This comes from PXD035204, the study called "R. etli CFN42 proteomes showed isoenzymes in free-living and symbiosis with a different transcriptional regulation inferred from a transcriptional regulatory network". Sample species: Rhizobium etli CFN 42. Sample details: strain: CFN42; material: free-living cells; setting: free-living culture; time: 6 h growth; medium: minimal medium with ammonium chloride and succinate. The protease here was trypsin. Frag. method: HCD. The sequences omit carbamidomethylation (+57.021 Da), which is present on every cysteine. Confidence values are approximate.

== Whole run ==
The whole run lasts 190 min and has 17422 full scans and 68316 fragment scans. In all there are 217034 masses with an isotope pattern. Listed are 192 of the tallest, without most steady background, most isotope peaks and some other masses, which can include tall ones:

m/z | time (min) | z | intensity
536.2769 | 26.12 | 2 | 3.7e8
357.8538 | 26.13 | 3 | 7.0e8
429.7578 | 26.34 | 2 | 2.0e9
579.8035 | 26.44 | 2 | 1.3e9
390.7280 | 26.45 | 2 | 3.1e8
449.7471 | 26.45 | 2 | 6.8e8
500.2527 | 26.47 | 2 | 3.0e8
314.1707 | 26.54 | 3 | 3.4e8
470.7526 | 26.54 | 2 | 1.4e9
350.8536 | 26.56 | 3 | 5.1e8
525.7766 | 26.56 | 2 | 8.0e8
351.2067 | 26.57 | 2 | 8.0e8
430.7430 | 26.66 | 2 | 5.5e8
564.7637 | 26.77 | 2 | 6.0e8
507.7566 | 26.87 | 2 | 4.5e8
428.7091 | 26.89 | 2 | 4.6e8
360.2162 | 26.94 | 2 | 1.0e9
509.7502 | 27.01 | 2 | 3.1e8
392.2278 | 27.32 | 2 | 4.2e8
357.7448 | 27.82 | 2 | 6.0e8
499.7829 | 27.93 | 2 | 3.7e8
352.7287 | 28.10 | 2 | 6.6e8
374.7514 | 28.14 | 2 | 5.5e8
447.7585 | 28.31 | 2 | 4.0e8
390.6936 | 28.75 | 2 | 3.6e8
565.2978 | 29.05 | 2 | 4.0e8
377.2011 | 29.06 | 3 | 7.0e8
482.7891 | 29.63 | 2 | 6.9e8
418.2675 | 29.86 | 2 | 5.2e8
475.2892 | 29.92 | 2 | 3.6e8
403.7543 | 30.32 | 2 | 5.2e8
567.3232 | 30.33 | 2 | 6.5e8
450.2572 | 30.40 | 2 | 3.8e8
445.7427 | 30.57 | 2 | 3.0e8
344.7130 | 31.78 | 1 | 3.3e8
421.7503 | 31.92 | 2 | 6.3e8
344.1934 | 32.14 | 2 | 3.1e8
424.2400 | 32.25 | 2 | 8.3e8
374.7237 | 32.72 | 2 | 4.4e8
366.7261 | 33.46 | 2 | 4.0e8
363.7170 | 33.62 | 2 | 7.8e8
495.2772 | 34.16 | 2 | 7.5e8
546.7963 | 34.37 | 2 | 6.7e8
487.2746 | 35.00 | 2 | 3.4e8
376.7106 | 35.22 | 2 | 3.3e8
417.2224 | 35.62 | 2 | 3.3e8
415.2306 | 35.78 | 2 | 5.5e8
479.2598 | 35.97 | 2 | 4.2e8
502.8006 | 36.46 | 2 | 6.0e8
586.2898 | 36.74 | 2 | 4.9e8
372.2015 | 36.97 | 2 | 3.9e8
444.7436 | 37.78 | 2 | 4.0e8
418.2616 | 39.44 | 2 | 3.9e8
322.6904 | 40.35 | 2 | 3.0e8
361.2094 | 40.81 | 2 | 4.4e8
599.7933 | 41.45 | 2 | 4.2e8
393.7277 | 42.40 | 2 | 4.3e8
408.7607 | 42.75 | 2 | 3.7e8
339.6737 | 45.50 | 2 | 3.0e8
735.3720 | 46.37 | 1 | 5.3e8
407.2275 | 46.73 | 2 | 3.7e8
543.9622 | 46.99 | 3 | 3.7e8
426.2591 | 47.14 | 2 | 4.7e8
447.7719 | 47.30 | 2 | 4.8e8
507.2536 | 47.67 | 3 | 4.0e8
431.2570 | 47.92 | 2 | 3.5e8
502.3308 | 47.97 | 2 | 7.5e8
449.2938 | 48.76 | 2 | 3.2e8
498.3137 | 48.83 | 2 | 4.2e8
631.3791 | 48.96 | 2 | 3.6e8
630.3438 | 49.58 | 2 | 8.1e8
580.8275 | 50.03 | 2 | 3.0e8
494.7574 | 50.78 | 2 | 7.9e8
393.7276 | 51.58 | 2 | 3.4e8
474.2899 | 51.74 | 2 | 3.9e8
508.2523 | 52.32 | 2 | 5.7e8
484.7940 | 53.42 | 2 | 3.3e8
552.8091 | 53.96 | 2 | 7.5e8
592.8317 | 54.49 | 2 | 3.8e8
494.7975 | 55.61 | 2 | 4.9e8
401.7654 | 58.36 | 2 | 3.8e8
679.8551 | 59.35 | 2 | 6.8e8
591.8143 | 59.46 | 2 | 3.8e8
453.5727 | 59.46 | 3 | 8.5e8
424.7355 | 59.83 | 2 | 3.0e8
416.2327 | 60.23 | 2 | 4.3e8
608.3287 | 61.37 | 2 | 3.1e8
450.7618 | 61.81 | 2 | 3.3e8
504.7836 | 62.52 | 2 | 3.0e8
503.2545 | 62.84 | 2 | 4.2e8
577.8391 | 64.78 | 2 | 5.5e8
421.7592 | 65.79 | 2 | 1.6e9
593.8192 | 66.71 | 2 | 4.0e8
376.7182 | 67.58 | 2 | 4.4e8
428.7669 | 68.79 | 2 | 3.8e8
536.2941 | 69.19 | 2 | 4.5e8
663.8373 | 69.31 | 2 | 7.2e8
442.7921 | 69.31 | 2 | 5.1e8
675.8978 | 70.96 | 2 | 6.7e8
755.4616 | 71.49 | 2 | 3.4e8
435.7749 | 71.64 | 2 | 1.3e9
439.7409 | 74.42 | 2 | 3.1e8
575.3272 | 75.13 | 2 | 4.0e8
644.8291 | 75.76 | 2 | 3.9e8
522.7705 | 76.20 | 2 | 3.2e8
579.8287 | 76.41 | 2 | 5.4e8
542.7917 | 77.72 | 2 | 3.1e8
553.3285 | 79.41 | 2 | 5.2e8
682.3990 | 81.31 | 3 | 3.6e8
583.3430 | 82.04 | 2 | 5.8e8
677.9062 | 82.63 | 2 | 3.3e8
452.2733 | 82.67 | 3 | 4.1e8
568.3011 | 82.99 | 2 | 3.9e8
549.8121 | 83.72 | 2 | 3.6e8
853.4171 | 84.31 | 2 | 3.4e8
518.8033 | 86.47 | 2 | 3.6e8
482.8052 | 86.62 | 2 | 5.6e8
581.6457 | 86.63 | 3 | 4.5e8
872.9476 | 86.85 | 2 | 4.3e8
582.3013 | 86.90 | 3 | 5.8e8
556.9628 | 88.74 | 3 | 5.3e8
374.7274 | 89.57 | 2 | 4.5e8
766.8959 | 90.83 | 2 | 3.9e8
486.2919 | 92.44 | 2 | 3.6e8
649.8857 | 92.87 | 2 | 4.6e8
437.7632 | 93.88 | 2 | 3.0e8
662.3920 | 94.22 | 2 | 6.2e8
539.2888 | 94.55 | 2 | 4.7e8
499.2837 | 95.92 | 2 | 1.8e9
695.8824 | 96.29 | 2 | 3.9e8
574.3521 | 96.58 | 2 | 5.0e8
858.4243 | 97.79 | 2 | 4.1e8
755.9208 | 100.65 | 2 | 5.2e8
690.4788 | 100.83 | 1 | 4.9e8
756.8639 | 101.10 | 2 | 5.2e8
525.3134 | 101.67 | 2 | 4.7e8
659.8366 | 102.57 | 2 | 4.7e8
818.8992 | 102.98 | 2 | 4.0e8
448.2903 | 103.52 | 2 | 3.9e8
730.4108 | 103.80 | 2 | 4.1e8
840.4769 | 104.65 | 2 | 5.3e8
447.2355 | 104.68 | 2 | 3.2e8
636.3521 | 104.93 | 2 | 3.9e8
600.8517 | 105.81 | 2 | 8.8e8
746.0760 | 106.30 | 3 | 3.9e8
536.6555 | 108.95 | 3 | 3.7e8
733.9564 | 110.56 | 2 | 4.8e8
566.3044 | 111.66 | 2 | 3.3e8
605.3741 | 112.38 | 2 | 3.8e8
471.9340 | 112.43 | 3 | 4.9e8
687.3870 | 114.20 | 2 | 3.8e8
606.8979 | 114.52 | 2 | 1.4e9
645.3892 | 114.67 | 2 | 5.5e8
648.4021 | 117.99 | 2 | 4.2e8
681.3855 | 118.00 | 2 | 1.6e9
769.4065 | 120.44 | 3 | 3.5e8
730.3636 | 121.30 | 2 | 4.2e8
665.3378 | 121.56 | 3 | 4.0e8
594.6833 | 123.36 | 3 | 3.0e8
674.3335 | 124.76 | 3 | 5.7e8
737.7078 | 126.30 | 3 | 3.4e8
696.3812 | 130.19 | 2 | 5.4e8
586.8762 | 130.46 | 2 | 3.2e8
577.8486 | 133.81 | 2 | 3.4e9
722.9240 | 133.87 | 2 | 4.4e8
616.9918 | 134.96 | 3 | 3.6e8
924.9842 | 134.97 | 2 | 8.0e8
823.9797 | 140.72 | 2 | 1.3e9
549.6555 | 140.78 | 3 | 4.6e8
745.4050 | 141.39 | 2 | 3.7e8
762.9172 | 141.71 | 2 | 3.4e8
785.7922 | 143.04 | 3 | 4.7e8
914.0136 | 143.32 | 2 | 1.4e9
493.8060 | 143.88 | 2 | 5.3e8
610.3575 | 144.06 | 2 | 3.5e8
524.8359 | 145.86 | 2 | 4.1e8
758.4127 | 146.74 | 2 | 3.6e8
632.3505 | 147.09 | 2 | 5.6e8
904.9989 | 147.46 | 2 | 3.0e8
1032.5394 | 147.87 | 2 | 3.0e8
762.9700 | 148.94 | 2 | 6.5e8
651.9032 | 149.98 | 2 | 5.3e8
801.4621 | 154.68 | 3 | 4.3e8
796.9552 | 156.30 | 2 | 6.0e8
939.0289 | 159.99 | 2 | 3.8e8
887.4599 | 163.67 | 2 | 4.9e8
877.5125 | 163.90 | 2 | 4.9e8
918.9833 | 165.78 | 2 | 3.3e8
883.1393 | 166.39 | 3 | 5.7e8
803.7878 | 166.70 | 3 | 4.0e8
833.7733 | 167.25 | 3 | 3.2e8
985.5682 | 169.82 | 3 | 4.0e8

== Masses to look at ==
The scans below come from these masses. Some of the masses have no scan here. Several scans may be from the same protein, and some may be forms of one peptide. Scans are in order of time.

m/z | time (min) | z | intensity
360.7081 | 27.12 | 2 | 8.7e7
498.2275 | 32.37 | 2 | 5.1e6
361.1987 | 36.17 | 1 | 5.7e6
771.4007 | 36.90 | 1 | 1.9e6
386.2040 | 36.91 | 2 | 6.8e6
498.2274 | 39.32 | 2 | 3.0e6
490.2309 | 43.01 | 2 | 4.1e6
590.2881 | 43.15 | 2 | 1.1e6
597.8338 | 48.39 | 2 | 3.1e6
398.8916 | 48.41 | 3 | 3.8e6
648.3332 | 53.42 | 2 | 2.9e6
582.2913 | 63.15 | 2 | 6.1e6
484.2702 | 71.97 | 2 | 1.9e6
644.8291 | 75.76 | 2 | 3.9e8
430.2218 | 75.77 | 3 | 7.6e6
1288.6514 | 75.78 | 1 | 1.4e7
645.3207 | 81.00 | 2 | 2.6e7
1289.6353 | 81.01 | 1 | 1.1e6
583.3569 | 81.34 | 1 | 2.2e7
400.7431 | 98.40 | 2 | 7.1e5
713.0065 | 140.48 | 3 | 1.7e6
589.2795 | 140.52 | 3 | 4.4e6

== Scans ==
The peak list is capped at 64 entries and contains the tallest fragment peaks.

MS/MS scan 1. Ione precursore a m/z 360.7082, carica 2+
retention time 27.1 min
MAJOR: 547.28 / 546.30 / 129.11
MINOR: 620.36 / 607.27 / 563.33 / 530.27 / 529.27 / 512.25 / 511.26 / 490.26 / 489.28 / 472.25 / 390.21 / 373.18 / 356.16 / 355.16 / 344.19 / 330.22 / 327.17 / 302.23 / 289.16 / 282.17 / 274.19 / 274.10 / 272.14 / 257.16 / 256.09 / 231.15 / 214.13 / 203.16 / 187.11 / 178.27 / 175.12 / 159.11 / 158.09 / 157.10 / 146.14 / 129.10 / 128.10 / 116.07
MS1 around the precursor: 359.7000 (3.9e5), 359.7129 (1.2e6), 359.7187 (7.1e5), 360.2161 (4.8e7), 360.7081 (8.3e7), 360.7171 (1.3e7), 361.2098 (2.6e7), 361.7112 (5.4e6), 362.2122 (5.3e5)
Peptide matches: no reliable match

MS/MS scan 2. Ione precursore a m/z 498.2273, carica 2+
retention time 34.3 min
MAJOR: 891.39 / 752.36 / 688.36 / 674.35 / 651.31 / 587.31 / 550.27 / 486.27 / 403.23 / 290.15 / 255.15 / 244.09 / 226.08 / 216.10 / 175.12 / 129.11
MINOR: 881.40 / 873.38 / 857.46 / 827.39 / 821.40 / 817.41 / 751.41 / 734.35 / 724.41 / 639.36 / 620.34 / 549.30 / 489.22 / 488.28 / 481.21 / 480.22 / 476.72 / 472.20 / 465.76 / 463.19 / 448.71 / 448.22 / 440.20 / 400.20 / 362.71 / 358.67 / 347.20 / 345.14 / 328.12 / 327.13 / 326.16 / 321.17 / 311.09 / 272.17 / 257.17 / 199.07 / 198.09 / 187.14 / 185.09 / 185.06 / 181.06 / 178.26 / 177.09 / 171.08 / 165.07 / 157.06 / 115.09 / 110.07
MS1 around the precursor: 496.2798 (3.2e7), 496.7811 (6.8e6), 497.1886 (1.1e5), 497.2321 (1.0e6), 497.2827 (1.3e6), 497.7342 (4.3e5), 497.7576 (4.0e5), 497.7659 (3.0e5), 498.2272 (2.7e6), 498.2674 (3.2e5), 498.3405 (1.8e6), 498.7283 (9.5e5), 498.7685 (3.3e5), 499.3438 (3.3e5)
Peptide matches:
1. NETTM[Oxidation]IDR - very high, 99%
Protein: Small ribosomal subunit protein uS7 (rpsG, Q2K9M0)
Fragment matches:
mz,ion
175.12,y1+
290.15,y2+
403.23,y3+
550.27,y4+
651.31,y5+
326.16,y5++
752.36,y6+
881.40,y7+
244.09,b2+
345.14,b3+
486.27,y4-CH4SO+
587.31,y5-CH4SO+
688.36,y6-CH4SO+
734.35,y6-H2O+
817.41,y7-CH4SO+
226.08,b2-H2O+
327.13,b3-H2O+
328.12,b3-NH3+
216.10,a2+
489.22,parent-H2O++

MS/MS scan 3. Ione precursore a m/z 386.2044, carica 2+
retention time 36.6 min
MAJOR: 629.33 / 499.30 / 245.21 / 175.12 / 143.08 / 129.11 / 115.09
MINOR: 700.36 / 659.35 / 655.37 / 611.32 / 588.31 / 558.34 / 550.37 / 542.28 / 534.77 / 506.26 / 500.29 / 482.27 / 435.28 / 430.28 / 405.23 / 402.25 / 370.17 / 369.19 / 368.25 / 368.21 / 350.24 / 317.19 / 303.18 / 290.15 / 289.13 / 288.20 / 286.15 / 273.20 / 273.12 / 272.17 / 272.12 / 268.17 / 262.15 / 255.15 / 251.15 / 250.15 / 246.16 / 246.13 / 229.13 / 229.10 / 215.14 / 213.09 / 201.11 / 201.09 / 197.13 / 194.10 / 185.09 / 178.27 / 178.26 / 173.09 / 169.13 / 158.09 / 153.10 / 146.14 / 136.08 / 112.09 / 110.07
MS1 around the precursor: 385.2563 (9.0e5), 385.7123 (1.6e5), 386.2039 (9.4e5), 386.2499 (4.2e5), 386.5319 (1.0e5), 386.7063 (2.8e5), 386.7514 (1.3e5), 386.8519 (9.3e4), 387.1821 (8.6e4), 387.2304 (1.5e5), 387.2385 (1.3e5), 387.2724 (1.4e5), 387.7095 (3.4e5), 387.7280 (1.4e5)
Peptide matches:
1. AAELPDR - very high, 98%
Protein: Polysaccharide inhibition protein (RHE_PD00258, Q8KLE5)
Fragment matches:
mz,ion
175.12,y1+
290.15,y2+
500.29,y4+
629.33,y5+
700.36,y6+
143.08,b2+
272.12,b3+
158.09,y1-NH3+
273.12,y2-NH3+
369.19,y3-H2O+
370.17,y3-NH3+
482.27,y4-H2O+
611.32,y5-H2O+
115.09,a2+
112.09,immonium R-NH3

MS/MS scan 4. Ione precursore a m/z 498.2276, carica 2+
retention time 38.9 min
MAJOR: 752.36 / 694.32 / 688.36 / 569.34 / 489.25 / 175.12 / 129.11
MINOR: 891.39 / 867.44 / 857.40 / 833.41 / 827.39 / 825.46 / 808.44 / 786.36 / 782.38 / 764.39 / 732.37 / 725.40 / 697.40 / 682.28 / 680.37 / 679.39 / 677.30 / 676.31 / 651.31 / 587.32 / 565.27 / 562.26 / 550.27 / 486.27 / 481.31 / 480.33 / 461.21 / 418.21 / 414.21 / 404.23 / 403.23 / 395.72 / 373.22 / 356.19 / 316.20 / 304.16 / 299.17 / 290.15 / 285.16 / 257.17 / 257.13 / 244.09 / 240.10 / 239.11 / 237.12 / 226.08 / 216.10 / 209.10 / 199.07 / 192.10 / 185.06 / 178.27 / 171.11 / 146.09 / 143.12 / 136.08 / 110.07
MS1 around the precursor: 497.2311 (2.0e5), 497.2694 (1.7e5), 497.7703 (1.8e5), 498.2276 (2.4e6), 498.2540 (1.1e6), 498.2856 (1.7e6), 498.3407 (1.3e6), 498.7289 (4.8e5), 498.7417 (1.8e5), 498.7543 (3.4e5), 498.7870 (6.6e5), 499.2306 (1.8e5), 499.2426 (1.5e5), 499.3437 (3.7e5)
The same precursor as scan 2, but 5 min later. Shared peaks include that scan's b2+, y1+, y2+, y3+, y4+, y5+ and y6+.
Peptide matches:
1. NETTM[Oxidation]IDR - very high, 99%
Protein: Small ribosomal subunit protein uS7 (rpsG, Q2K9M0)
Fragment matches:
mz,ion
175.12,y1+
290.15,y2+
403.23,y3+
550.27,y4+
651.31,y5+
752.36,y6+
244.09,b2+
486.27,y4-CH4SO+
587.32,y5-CH4SO+
688.36,y6-CH4SO+
226.08,b2-H2O+
216.10,a2+
Probably mixed in: AVQQPVPTR, 2+, precursor 498.29. Ions: b2+ 171.11, b3+ 299.17, y3+ 373.22, y5+ 569.34, y6+ 697.40, y7+ 825.46

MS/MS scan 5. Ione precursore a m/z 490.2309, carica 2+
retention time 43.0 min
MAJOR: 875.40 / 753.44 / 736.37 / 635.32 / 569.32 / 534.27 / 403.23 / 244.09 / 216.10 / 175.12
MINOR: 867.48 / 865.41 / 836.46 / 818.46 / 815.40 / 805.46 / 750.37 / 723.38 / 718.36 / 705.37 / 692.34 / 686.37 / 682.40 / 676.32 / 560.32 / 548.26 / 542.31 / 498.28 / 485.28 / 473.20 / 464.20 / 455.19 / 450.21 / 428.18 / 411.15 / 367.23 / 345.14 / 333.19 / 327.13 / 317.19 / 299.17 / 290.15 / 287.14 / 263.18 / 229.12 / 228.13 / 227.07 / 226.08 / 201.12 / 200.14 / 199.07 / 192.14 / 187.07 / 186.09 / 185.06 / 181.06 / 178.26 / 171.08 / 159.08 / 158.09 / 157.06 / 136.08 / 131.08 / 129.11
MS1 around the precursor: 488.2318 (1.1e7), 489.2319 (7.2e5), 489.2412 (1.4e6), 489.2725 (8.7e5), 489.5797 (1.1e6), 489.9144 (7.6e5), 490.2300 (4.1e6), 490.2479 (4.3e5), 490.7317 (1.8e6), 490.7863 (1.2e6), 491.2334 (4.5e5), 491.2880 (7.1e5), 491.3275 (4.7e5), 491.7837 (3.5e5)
Against scan 2, this peptide measures about 15.99 Da lighter. Shared peaks include that scan's b2+, b3+, y1+, y2+ and y3+. Moved by the same mass: that scan's y4+ to 534.27, y5+ to 635.32, y6+ to 736.37, y7+ to 865.41.
Peptide matches:
1. NETTMIDR - very high, 99%
Protein: Small ribosomal subunit protein uS7 (rpsG, Q2K9M0)
Fragment matches:
mz,ion
175.12,y1+
290.15,y2+
403.23,y3+
534.27,y4+
635.32,y5+
736.37,y6+
865.41,y7+
244.09,b2+
345.14,b3+
158.09,y1-NH3+
718.36,y6-H2O+
226.08,b2-H2O+
227.07,b2-NH3+
327.13,b3-H2O+
428.18,b4-H2O+
216.10,a2+
201.12,ID-CO internal
229.12,ID internal
Probably mixed in: INAIASVHR, 2+, precursor 490.79. Ions: b2+ 228.13, b3+ 299.17, y4+ 498.28, y5+ 569.32, y6+ 682.40, y7+ 753.44, y8+ 867.48

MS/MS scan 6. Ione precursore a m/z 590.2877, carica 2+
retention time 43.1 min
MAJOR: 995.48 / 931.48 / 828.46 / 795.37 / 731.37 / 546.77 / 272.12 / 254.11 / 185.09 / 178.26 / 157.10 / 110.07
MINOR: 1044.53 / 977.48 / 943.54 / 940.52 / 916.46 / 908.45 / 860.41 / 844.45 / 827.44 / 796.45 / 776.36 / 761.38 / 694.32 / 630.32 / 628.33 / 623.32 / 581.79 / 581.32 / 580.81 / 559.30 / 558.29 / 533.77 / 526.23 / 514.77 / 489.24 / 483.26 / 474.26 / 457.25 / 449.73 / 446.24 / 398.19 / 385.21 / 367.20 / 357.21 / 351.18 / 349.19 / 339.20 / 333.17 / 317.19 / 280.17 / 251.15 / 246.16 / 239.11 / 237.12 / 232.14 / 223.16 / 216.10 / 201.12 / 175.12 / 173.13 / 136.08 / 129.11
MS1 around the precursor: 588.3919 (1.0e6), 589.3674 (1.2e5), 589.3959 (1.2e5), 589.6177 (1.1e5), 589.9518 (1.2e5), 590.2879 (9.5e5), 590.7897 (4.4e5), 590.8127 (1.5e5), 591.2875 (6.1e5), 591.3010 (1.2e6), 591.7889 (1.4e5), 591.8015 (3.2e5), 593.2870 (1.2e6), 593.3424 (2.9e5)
Peptide matches:
1. SPSITM[Oxidation]TEAAR - very high, 99%
Protein: Polysaccharide inhibition protein (RHE_PD00258, Q8KLE5)
Fragment matches:
mz,ion
175.12,y1+
246.16,y2+
317.19,y3+
446.24,y4+
694.32,y6+
795.37,y7+
398.19,y7++
908.45,y8+
995.48,y9+
546.77,y10++
185.09,b2+
272.12,b3+
385.21,b4+
630.32,y6-CH4SO+
731.37,y7-CH4SO+
844.45,y8-CH4SO+
931.48,y9-CH4SO+
977.48,y9-H2O+
489.24,y9-H2O++
514.77,y10-CH4SO++
254.11,b3-H2O+
367.20,b4-H2O+
157.10,a2+
357.21,a4+
558.29,parent-CH4SO++
173.13,SI-CO internal
201.12,SI internal

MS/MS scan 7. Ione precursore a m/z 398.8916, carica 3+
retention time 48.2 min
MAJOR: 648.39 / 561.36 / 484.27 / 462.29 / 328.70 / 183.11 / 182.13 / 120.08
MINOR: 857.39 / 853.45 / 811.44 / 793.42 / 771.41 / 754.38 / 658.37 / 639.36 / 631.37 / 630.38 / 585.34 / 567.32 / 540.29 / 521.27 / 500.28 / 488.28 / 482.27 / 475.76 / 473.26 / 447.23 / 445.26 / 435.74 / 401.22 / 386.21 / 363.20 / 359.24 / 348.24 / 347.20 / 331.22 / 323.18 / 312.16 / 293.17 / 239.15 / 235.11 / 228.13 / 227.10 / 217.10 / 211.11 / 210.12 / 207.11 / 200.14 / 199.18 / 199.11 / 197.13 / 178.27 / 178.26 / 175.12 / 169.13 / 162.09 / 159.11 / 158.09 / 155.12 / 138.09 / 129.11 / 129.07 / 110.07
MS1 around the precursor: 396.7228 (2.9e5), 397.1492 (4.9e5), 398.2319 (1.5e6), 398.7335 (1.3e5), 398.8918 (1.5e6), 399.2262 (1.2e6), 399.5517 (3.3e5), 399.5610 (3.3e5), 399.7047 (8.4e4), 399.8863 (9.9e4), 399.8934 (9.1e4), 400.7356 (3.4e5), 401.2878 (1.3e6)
Peptide matches:
1. QVPVDVRPER - very high, 99%
Protein: Small ribosomal subunit protein uS7 (rpsG, Q2K9M0)
Fragment matches:
mz,ion
175.12,y1+
401.22,y3+
328.70,y5++
771.41,y6+
386.21,y6++
435.74,y7++
484.27,y8++
323.18,y8+++
228.13,b2+
158.09,y1-NH3+
540.29,y4-NH3+
639.36,y5-NH3+
754.38,y6-NH3+
853.45,y7-NH3+
475.76,y8-NH3++
210.12,b2-H2O+
211.11,b2-NH3+
521.27,b5-H2O+
200.14,a2+
169.13,VP-CO internal
197.13,VP internal
199.11,PE-CO internal
227.10,PE internal
312.16,PVD internal
482.27,VRPE internal
567.32,PVDVR internal

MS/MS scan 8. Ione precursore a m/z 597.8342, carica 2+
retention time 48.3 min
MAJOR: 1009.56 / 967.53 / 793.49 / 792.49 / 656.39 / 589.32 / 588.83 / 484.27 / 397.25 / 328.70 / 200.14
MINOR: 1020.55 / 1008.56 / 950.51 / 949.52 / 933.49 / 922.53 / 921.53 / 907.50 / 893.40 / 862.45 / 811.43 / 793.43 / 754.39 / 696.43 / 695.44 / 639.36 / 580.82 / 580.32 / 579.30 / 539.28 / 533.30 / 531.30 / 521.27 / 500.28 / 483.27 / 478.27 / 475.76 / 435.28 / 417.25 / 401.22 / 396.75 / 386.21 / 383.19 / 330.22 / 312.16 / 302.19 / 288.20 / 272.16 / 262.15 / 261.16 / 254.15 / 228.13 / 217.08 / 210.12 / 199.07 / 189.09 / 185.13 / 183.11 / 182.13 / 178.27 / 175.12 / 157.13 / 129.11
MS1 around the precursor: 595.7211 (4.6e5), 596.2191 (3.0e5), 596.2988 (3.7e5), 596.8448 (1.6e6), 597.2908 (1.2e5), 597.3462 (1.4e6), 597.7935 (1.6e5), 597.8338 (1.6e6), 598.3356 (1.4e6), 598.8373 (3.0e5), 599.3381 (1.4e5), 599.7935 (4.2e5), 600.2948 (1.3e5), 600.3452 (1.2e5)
The same neutral mass as scan 7, at another charge and at about the same time. Shared peaks include that scan's b2+, y1+, y3+, y5++, y6++ and y8++.
Peptide matches:
1. QVPVDVRPER - high, 95%
Protein: Small ribosomal subunit protein uS7 (rpsG, Q2K9M0)
Fragment matches:
mz,ion
175.12,y1+
401.22,y3+
656.39,y5+
328.70,y5++
386.21,y6++
967.53,y8+
484.27,y8++
228.13,b2+
539.28,b5+
1020.55,b9+
639.36,y5-NH3+
754.39,y6-NH3+
949.52,y8-H2O+
950.51,y8-NH3+
475.76,y8-NH3++
210.12,b2-H2O+
521.27,b5-H2O+
200.14,a2+
588.83,parent-H2O++
589.32,parent-NH3++
312.16,PVD internal

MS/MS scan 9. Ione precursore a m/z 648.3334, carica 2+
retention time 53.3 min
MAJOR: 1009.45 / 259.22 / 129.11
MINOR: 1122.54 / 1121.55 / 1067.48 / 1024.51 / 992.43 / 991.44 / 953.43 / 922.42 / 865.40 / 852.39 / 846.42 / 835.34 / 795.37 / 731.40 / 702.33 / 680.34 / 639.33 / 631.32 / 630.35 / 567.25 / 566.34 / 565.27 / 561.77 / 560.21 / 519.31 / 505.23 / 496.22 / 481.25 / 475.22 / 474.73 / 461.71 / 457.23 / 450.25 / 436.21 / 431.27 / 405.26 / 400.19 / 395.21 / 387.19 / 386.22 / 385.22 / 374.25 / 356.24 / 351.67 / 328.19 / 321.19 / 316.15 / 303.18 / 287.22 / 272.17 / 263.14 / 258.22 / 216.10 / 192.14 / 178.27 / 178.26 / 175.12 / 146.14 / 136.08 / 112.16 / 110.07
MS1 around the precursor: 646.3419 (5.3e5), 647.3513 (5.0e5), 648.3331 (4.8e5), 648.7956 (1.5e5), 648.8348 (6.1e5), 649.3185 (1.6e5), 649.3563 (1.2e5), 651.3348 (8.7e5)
Peptide matches: no confident match

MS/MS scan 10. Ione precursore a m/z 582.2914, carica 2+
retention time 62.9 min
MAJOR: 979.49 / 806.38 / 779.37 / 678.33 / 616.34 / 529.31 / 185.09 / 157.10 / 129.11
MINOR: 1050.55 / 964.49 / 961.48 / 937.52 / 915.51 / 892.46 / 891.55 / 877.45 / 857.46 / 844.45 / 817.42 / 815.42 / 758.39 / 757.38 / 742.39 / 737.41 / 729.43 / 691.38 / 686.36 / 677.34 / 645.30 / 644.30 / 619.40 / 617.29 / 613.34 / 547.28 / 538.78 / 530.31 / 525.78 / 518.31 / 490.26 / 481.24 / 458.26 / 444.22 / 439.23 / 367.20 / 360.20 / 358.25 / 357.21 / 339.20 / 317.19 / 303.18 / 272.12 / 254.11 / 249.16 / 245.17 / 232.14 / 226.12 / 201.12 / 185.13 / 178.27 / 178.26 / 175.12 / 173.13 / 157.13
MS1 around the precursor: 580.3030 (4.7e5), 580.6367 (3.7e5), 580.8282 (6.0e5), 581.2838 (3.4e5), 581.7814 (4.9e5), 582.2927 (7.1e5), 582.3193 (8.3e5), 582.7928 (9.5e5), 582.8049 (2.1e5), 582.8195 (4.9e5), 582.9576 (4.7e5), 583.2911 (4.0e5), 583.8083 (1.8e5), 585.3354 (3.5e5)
Compared with scan 6, this peptide measures about 15.99 Da lighter. Recurring here: scan 6's b2+, b3+, y1+ and y3+. Shifted by that mass, divided by the ion's charge: that scan's y6+ to 678.33, y7+ to 779.37, y8+ to 892.46, y9+ to 979.49, y10++ to 538.78.
Peptide matches:
1. SPSITMTEAAR - very high, 99%
Protein: Polysaccharide inhibition protein (RHE_PD00258, Q8KLE5)
Fragment matches:
mz,ion
175.12,y1+
317.19,y3+
547.28,y5+
678.33,y6+
779.37,y7+
892.46,y8+
979.49,y9+
538.78,y10++
185.09,b2+
272.12,b3+
961.48,y9-H2O+
481.24,y9-H2O++
254.11,b3-H2O+
367.20,b4-H2O+
157.10,a2+
173.13,SI-CO internal
201.12,SI internal

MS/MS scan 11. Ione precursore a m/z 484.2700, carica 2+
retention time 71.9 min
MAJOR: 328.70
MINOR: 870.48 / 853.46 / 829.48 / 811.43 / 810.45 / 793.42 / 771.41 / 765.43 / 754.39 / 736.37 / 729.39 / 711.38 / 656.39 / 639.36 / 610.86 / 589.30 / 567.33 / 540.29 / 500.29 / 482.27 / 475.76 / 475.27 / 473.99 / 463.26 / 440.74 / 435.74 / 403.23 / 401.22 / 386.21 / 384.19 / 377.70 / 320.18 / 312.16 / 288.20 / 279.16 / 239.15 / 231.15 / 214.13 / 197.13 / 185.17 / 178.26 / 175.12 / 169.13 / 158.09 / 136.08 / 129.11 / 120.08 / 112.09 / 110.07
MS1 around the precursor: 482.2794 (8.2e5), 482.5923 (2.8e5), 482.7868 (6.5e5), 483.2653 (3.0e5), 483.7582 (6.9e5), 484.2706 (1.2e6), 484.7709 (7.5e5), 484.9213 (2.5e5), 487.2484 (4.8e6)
Against scan 7, the neutral mass is about 227.13 Da lighter. The peaks in common include scan 7's y1+, y3+, y5++, y6+, y6++ and y7++.
Peptide matches:
1. PVDVRPER - very high, 99%
Protein: Small ribosomal subunit protein uS7 (rpsG, Q2K9M0)
Fragment matches:
mz,ion
175.12,y1+
401.22,y3+
279.16,y4++
656.39,y5+
328.70,y5++
771.41,y6+
386.21,y6++
870.48,y7+
435.74,y7++
197.13,b2+
312.16,b3+
567.33,b5+
793.42,b7+
158.09,y1-NH3+
384.19,y3-NH3+
540.29,y4-NH3+
639.36,y5-NH3+
320.18,y5-NH3++
754.39,y6-NH3+
377.70,y6-NH3++
853.46,y7-NH3+
169.13,a2+
765.43,a7+
475.27,parent-H2O++
475.76,parent-NH3++
482.27,VRPE internal
112.09,immonium R-NH3

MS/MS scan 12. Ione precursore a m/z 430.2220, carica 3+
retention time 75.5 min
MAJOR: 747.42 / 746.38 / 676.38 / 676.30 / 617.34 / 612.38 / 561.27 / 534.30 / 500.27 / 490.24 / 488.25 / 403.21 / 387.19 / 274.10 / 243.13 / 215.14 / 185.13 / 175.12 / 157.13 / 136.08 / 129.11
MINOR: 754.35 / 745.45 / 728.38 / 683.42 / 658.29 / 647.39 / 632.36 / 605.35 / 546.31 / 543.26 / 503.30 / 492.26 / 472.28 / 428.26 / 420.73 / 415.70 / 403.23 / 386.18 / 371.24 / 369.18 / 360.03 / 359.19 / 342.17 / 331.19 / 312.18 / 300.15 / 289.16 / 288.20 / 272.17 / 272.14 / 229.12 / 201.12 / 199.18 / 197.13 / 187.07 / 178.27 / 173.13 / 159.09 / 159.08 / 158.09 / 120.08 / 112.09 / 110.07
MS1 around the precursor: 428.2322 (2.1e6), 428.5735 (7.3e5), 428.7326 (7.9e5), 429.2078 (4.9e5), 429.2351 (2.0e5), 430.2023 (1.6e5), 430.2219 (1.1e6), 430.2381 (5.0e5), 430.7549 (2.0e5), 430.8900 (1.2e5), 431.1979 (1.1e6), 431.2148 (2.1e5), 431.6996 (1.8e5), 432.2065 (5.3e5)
Peptide matches:
1. LSGELLDASNNR - very high, 99%
Protein: Small ribosomal subunit protein uS7 (rpsG, Q2K9M0)
Fragment matches:
mz,ion
175.12,y1+
289.16,y2+
403.21,y3+
490.24,y4+
561.27,y5+
676.30,y6+
201.12,b2+
387.19,b4+
500.27,b5+
728.38,b7+
158.09,y1-NH3+
272.14,y2-NH3+
386.18,y3-NH3+
543.26,y5-H2O+
658.29,y6-H2O+
369.18,b4-H2O+
173.13,a2+
359.19,a4+
472.28,a5+
274.10,SGE internal
300.15,GEL internal
112.09,immonium R-NH3

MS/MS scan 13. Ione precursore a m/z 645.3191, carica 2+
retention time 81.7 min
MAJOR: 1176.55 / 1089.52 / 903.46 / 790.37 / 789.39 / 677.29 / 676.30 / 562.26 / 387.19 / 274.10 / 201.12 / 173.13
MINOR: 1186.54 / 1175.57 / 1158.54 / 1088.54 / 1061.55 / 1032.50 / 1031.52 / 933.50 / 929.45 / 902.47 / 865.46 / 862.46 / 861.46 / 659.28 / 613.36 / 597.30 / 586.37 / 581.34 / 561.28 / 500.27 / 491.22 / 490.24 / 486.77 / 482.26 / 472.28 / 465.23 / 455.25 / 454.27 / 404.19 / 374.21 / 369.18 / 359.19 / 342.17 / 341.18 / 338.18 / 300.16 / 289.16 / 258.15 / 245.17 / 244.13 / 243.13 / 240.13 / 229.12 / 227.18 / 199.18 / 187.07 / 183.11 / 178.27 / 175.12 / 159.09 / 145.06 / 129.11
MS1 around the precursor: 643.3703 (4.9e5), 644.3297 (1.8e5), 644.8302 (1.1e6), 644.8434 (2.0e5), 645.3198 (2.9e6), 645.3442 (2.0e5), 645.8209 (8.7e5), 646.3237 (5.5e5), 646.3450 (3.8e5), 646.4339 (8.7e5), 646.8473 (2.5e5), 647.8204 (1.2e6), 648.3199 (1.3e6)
Compared with scan 12, this peptide measures about 0.98 Da heavier. The peaks in common include scan 12's b2+, b4+, b5+, y1+ and y2+. Shifted by that mass: that scan's y3+ to 404.19, y4+ to 491.22, y5+ to 562.26, y6+ to 677.29.
Peptide matches:
1. LSGELLDASN[Deamidated]NR - high, 90%
2. LSGELLDASNN[Deamidated]R - very low, 10%
The doubt is over which residue is modified.
Protein: Small ribosomal subunit protein uS7 (rpsG, Q2K9M0)
Fragment matches for the leading candidate:
mz,ion
175.12,y1+
289.16,y2+
404.19,y3+
491.22,y4+
562.26,y5+
677.29,y6+
790.37,y7+
903.46,y8+
1032.50,y9+
1089.52,y10+
1176.55,y11+
201.12,b2+
258.15,b3+
387.19,b4+
500.27,b5+
613.36,b6+
659.28,y6-H2O+
1158.54,y11-H2O+
183.11,b2-H2O+
240.13,b3-H2O+
369.18,b4-H2O+
482.26,b5-H2O+
173.13,a2+
359.19,a4+
472.28,a5+
145.06,SG internal
187.07,GE internal
199.18,LL-CO internal
227.18,LL internal
229.12,LD internal
243.13,EL internal
274.10,SGE internal
300.16,GEL internal

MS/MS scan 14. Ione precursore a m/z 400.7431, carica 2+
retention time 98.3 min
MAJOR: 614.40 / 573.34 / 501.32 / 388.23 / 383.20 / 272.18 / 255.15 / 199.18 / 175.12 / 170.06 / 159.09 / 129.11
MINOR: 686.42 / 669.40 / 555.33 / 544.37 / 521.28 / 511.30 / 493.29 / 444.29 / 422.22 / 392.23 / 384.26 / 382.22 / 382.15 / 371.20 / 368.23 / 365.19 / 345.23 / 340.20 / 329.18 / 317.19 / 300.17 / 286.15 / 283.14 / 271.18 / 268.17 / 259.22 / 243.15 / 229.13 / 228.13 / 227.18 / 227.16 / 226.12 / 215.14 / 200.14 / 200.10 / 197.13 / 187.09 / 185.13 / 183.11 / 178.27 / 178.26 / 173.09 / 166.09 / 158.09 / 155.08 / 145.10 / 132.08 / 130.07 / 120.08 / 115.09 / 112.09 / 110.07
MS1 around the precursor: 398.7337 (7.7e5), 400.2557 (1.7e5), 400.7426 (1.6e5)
Peptide matches:
1. WLIAAAR - very high, 99%
Protein: Small ribosomal subunit protein uS7 (rpsG, Q2K9M0)
Fragment matches:
mz,ion
175.12,y1+
317.19,y3+
388.23,y4+
501.32,y5+
614.40,y6+
300.17,b2+
555.33,b5+
158.09,y1-NH3+
229.13,y2-NH3+
371.20,y4-NH3+
272.18,a2+
392.23,parent-NH3++
185.13,IA internal
199.18,LI-CO internal
227.18,LI internal
112.09,immonium R-NH3
159.09,immonium W

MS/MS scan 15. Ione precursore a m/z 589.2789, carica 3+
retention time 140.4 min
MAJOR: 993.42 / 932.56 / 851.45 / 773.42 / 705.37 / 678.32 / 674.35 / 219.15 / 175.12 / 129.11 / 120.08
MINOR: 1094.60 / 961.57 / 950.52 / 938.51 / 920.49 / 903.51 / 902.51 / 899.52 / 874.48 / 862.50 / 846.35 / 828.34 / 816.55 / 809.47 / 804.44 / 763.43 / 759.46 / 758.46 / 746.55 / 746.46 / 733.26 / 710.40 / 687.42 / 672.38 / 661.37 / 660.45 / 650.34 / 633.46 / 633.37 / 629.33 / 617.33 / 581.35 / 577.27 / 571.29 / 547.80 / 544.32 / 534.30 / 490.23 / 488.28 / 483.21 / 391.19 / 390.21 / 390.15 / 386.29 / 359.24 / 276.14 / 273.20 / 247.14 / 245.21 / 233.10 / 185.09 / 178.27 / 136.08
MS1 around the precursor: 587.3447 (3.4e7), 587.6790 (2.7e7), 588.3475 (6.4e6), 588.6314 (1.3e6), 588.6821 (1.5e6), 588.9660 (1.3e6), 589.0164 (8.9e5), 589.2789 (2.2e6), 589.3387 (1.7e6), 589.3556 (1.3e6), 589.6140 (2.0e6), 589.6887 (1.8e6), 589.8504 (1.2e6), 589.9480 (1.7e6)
Peptide matches:
1. FDDMHSLFVGEEALR - very high, 99%
Protein: Polysaccharide inhibition protein (RHE_PD00258, Q8KLE5)
Fragment matches:
mz,ion
175.12,y1+
359.24,y3+
488.28,y4+
617.33,y5+
674.35,y6+
773.42,y7+
920.49,y8+
629.33,y11++
733.26,b6+
846.35,b7+
993.42,b8+
828.34,b7-H2O+
120.08,immonium F

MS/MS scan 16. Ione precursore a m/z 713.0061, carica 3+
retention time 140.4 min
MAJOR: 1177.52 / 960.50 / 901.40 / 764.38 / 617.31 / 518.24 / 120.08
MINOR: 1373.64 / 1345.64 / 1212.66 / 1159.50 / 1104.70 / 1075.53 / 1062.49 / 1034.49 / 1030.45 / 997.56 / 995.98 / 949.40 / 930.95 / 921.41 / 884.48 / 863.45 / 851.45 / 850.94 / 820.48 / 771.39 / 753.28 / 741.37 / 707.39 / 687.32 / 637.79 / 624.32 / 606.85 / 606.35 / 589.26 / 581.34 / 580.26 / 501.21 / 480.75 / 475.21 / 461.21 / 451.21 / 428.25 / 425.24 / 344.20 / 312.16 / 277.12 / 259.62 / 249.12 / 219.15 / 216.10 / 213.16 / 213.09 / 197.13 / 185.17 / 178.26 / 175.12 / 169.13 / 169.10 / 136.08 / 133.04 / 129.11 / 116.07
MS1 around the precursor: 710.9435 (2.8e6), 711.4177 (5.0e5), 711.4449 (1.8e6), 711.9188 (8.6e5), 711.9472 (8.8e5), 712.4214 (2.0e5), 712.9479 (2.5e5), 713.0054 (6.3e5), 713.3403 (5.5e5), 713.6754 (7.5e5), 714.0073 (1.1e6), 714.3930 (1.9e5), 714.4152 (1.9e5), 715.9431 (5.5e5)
Peptide matches:
1. FECCRPVLDPVFVPMDR - very high, 99%
Protein: Polysaccharide inhibition protein (RHE_PD00258, Q8KLE5)
Fragment matches:
mz,ion
175.12,y1+
518.24,y4+
259.62,y4++
617.31,y5+
764.38,y6+
863.45,y7+
960.50,y8+
480.75,y8++
1075.53,y9+
850.94,y14++
930.95,y15++
277.12,b2+
753.28,b5+
949.40,b7+
475.21,b7++
1062.49,b8+
1177.52,b9+
589.26,b9++
637.79,b10++
1373.64,b11+
687.32,b11++
501.21,y4-NH3+
1159.50,b9-H2O+
580.26,b9-H2O++
249.12,a2+
921.41,a7+
1034.49,a8+
1345.64,a11+
169.13,PV-CO internal
185.17,VL-CO internal
197.13,PV internal
213.09,DP internal
213.16,VL internal
312.16,DPV internal
344.20,PVF internal
425.24,PVLD internal
120.08,immonium F
133.04,immonium C(cam)

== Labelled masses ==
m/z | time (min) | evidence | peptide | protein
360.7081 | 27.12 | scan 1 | not assigned | -
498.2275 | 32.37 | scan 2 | NETTM[Oxidation]IDR | rpsG
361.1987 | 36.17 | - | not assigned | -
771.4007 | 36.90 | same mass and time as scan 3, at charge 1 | AAELPDR | Polysaccharide inhibition protein (Q8KLE5)
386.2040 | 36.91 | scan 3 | AAELPDR | Polysaccharide inhibition protein (Q8KLE5)
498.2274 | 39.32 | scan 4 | NETTM[Oxidation]IDR | rpsG
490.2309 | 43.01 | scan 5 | NETTMIDR | rpsG
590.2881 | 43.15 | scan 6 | SPSITM[Oxidation]TEAAR | Polysaccharide inhibition protein (Q8KLE5)
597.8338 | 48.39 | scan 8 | QVPVDVRPER | rpsG
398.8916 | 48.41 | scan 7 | QVPVDVRPER | rpsG
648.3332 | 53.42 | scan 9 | not assigned | -
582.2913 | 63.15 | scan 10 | SPSITMTEAAR | Polysaccharide inhibition protein (Q8KLE5)
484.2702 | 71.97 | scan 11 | PVDVRPER | rpsG
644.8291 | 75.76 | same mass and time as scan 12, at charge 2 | LSGELLDASNNR | rpsG
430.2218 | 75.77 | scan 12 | LSGELLDASNNR | rpsG
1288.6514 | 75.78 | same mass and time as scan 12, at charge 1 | LSGELLDASNNR | rpsG
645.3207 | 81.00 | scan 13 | LSGELLDASN[Deamidated]NR (site uncertain) | rpsG
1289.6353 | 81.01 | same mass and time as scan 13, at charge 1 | LSGELLDASN[Deamidated]NR (site uncertain) | rpsG
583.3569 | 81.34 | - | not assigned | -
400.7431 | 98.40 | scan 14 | WLIAAAR | rpsG
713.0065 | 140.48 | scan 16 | FECCRPVLDPVFVPMDR | Polysaccharide inhibition protein (Q8KLE5)
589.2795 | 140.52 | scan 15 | FDDMHSLFVGEEALR | Polysaccharide inhibition protein (Q8KLE5)

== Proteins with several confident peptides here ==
- Scans 2, 4, 5, 7, 8, 11, 12, 13 and 14: 5 peptides of Small ribosomal subunit protein uS7 (rpsG, Q2K9M0). These scans cover residues 86-95, 103-109 and 112-131 of its 156 residues.
- Scans 3, 6, 10, 15 and 16: 4 peptides of Polysaccharide inhibition protein (RHE_PD00258, Q8KLE5). These scans cover residues 70-76, 96-110, 143-153 and 155-171 of its 198 residues.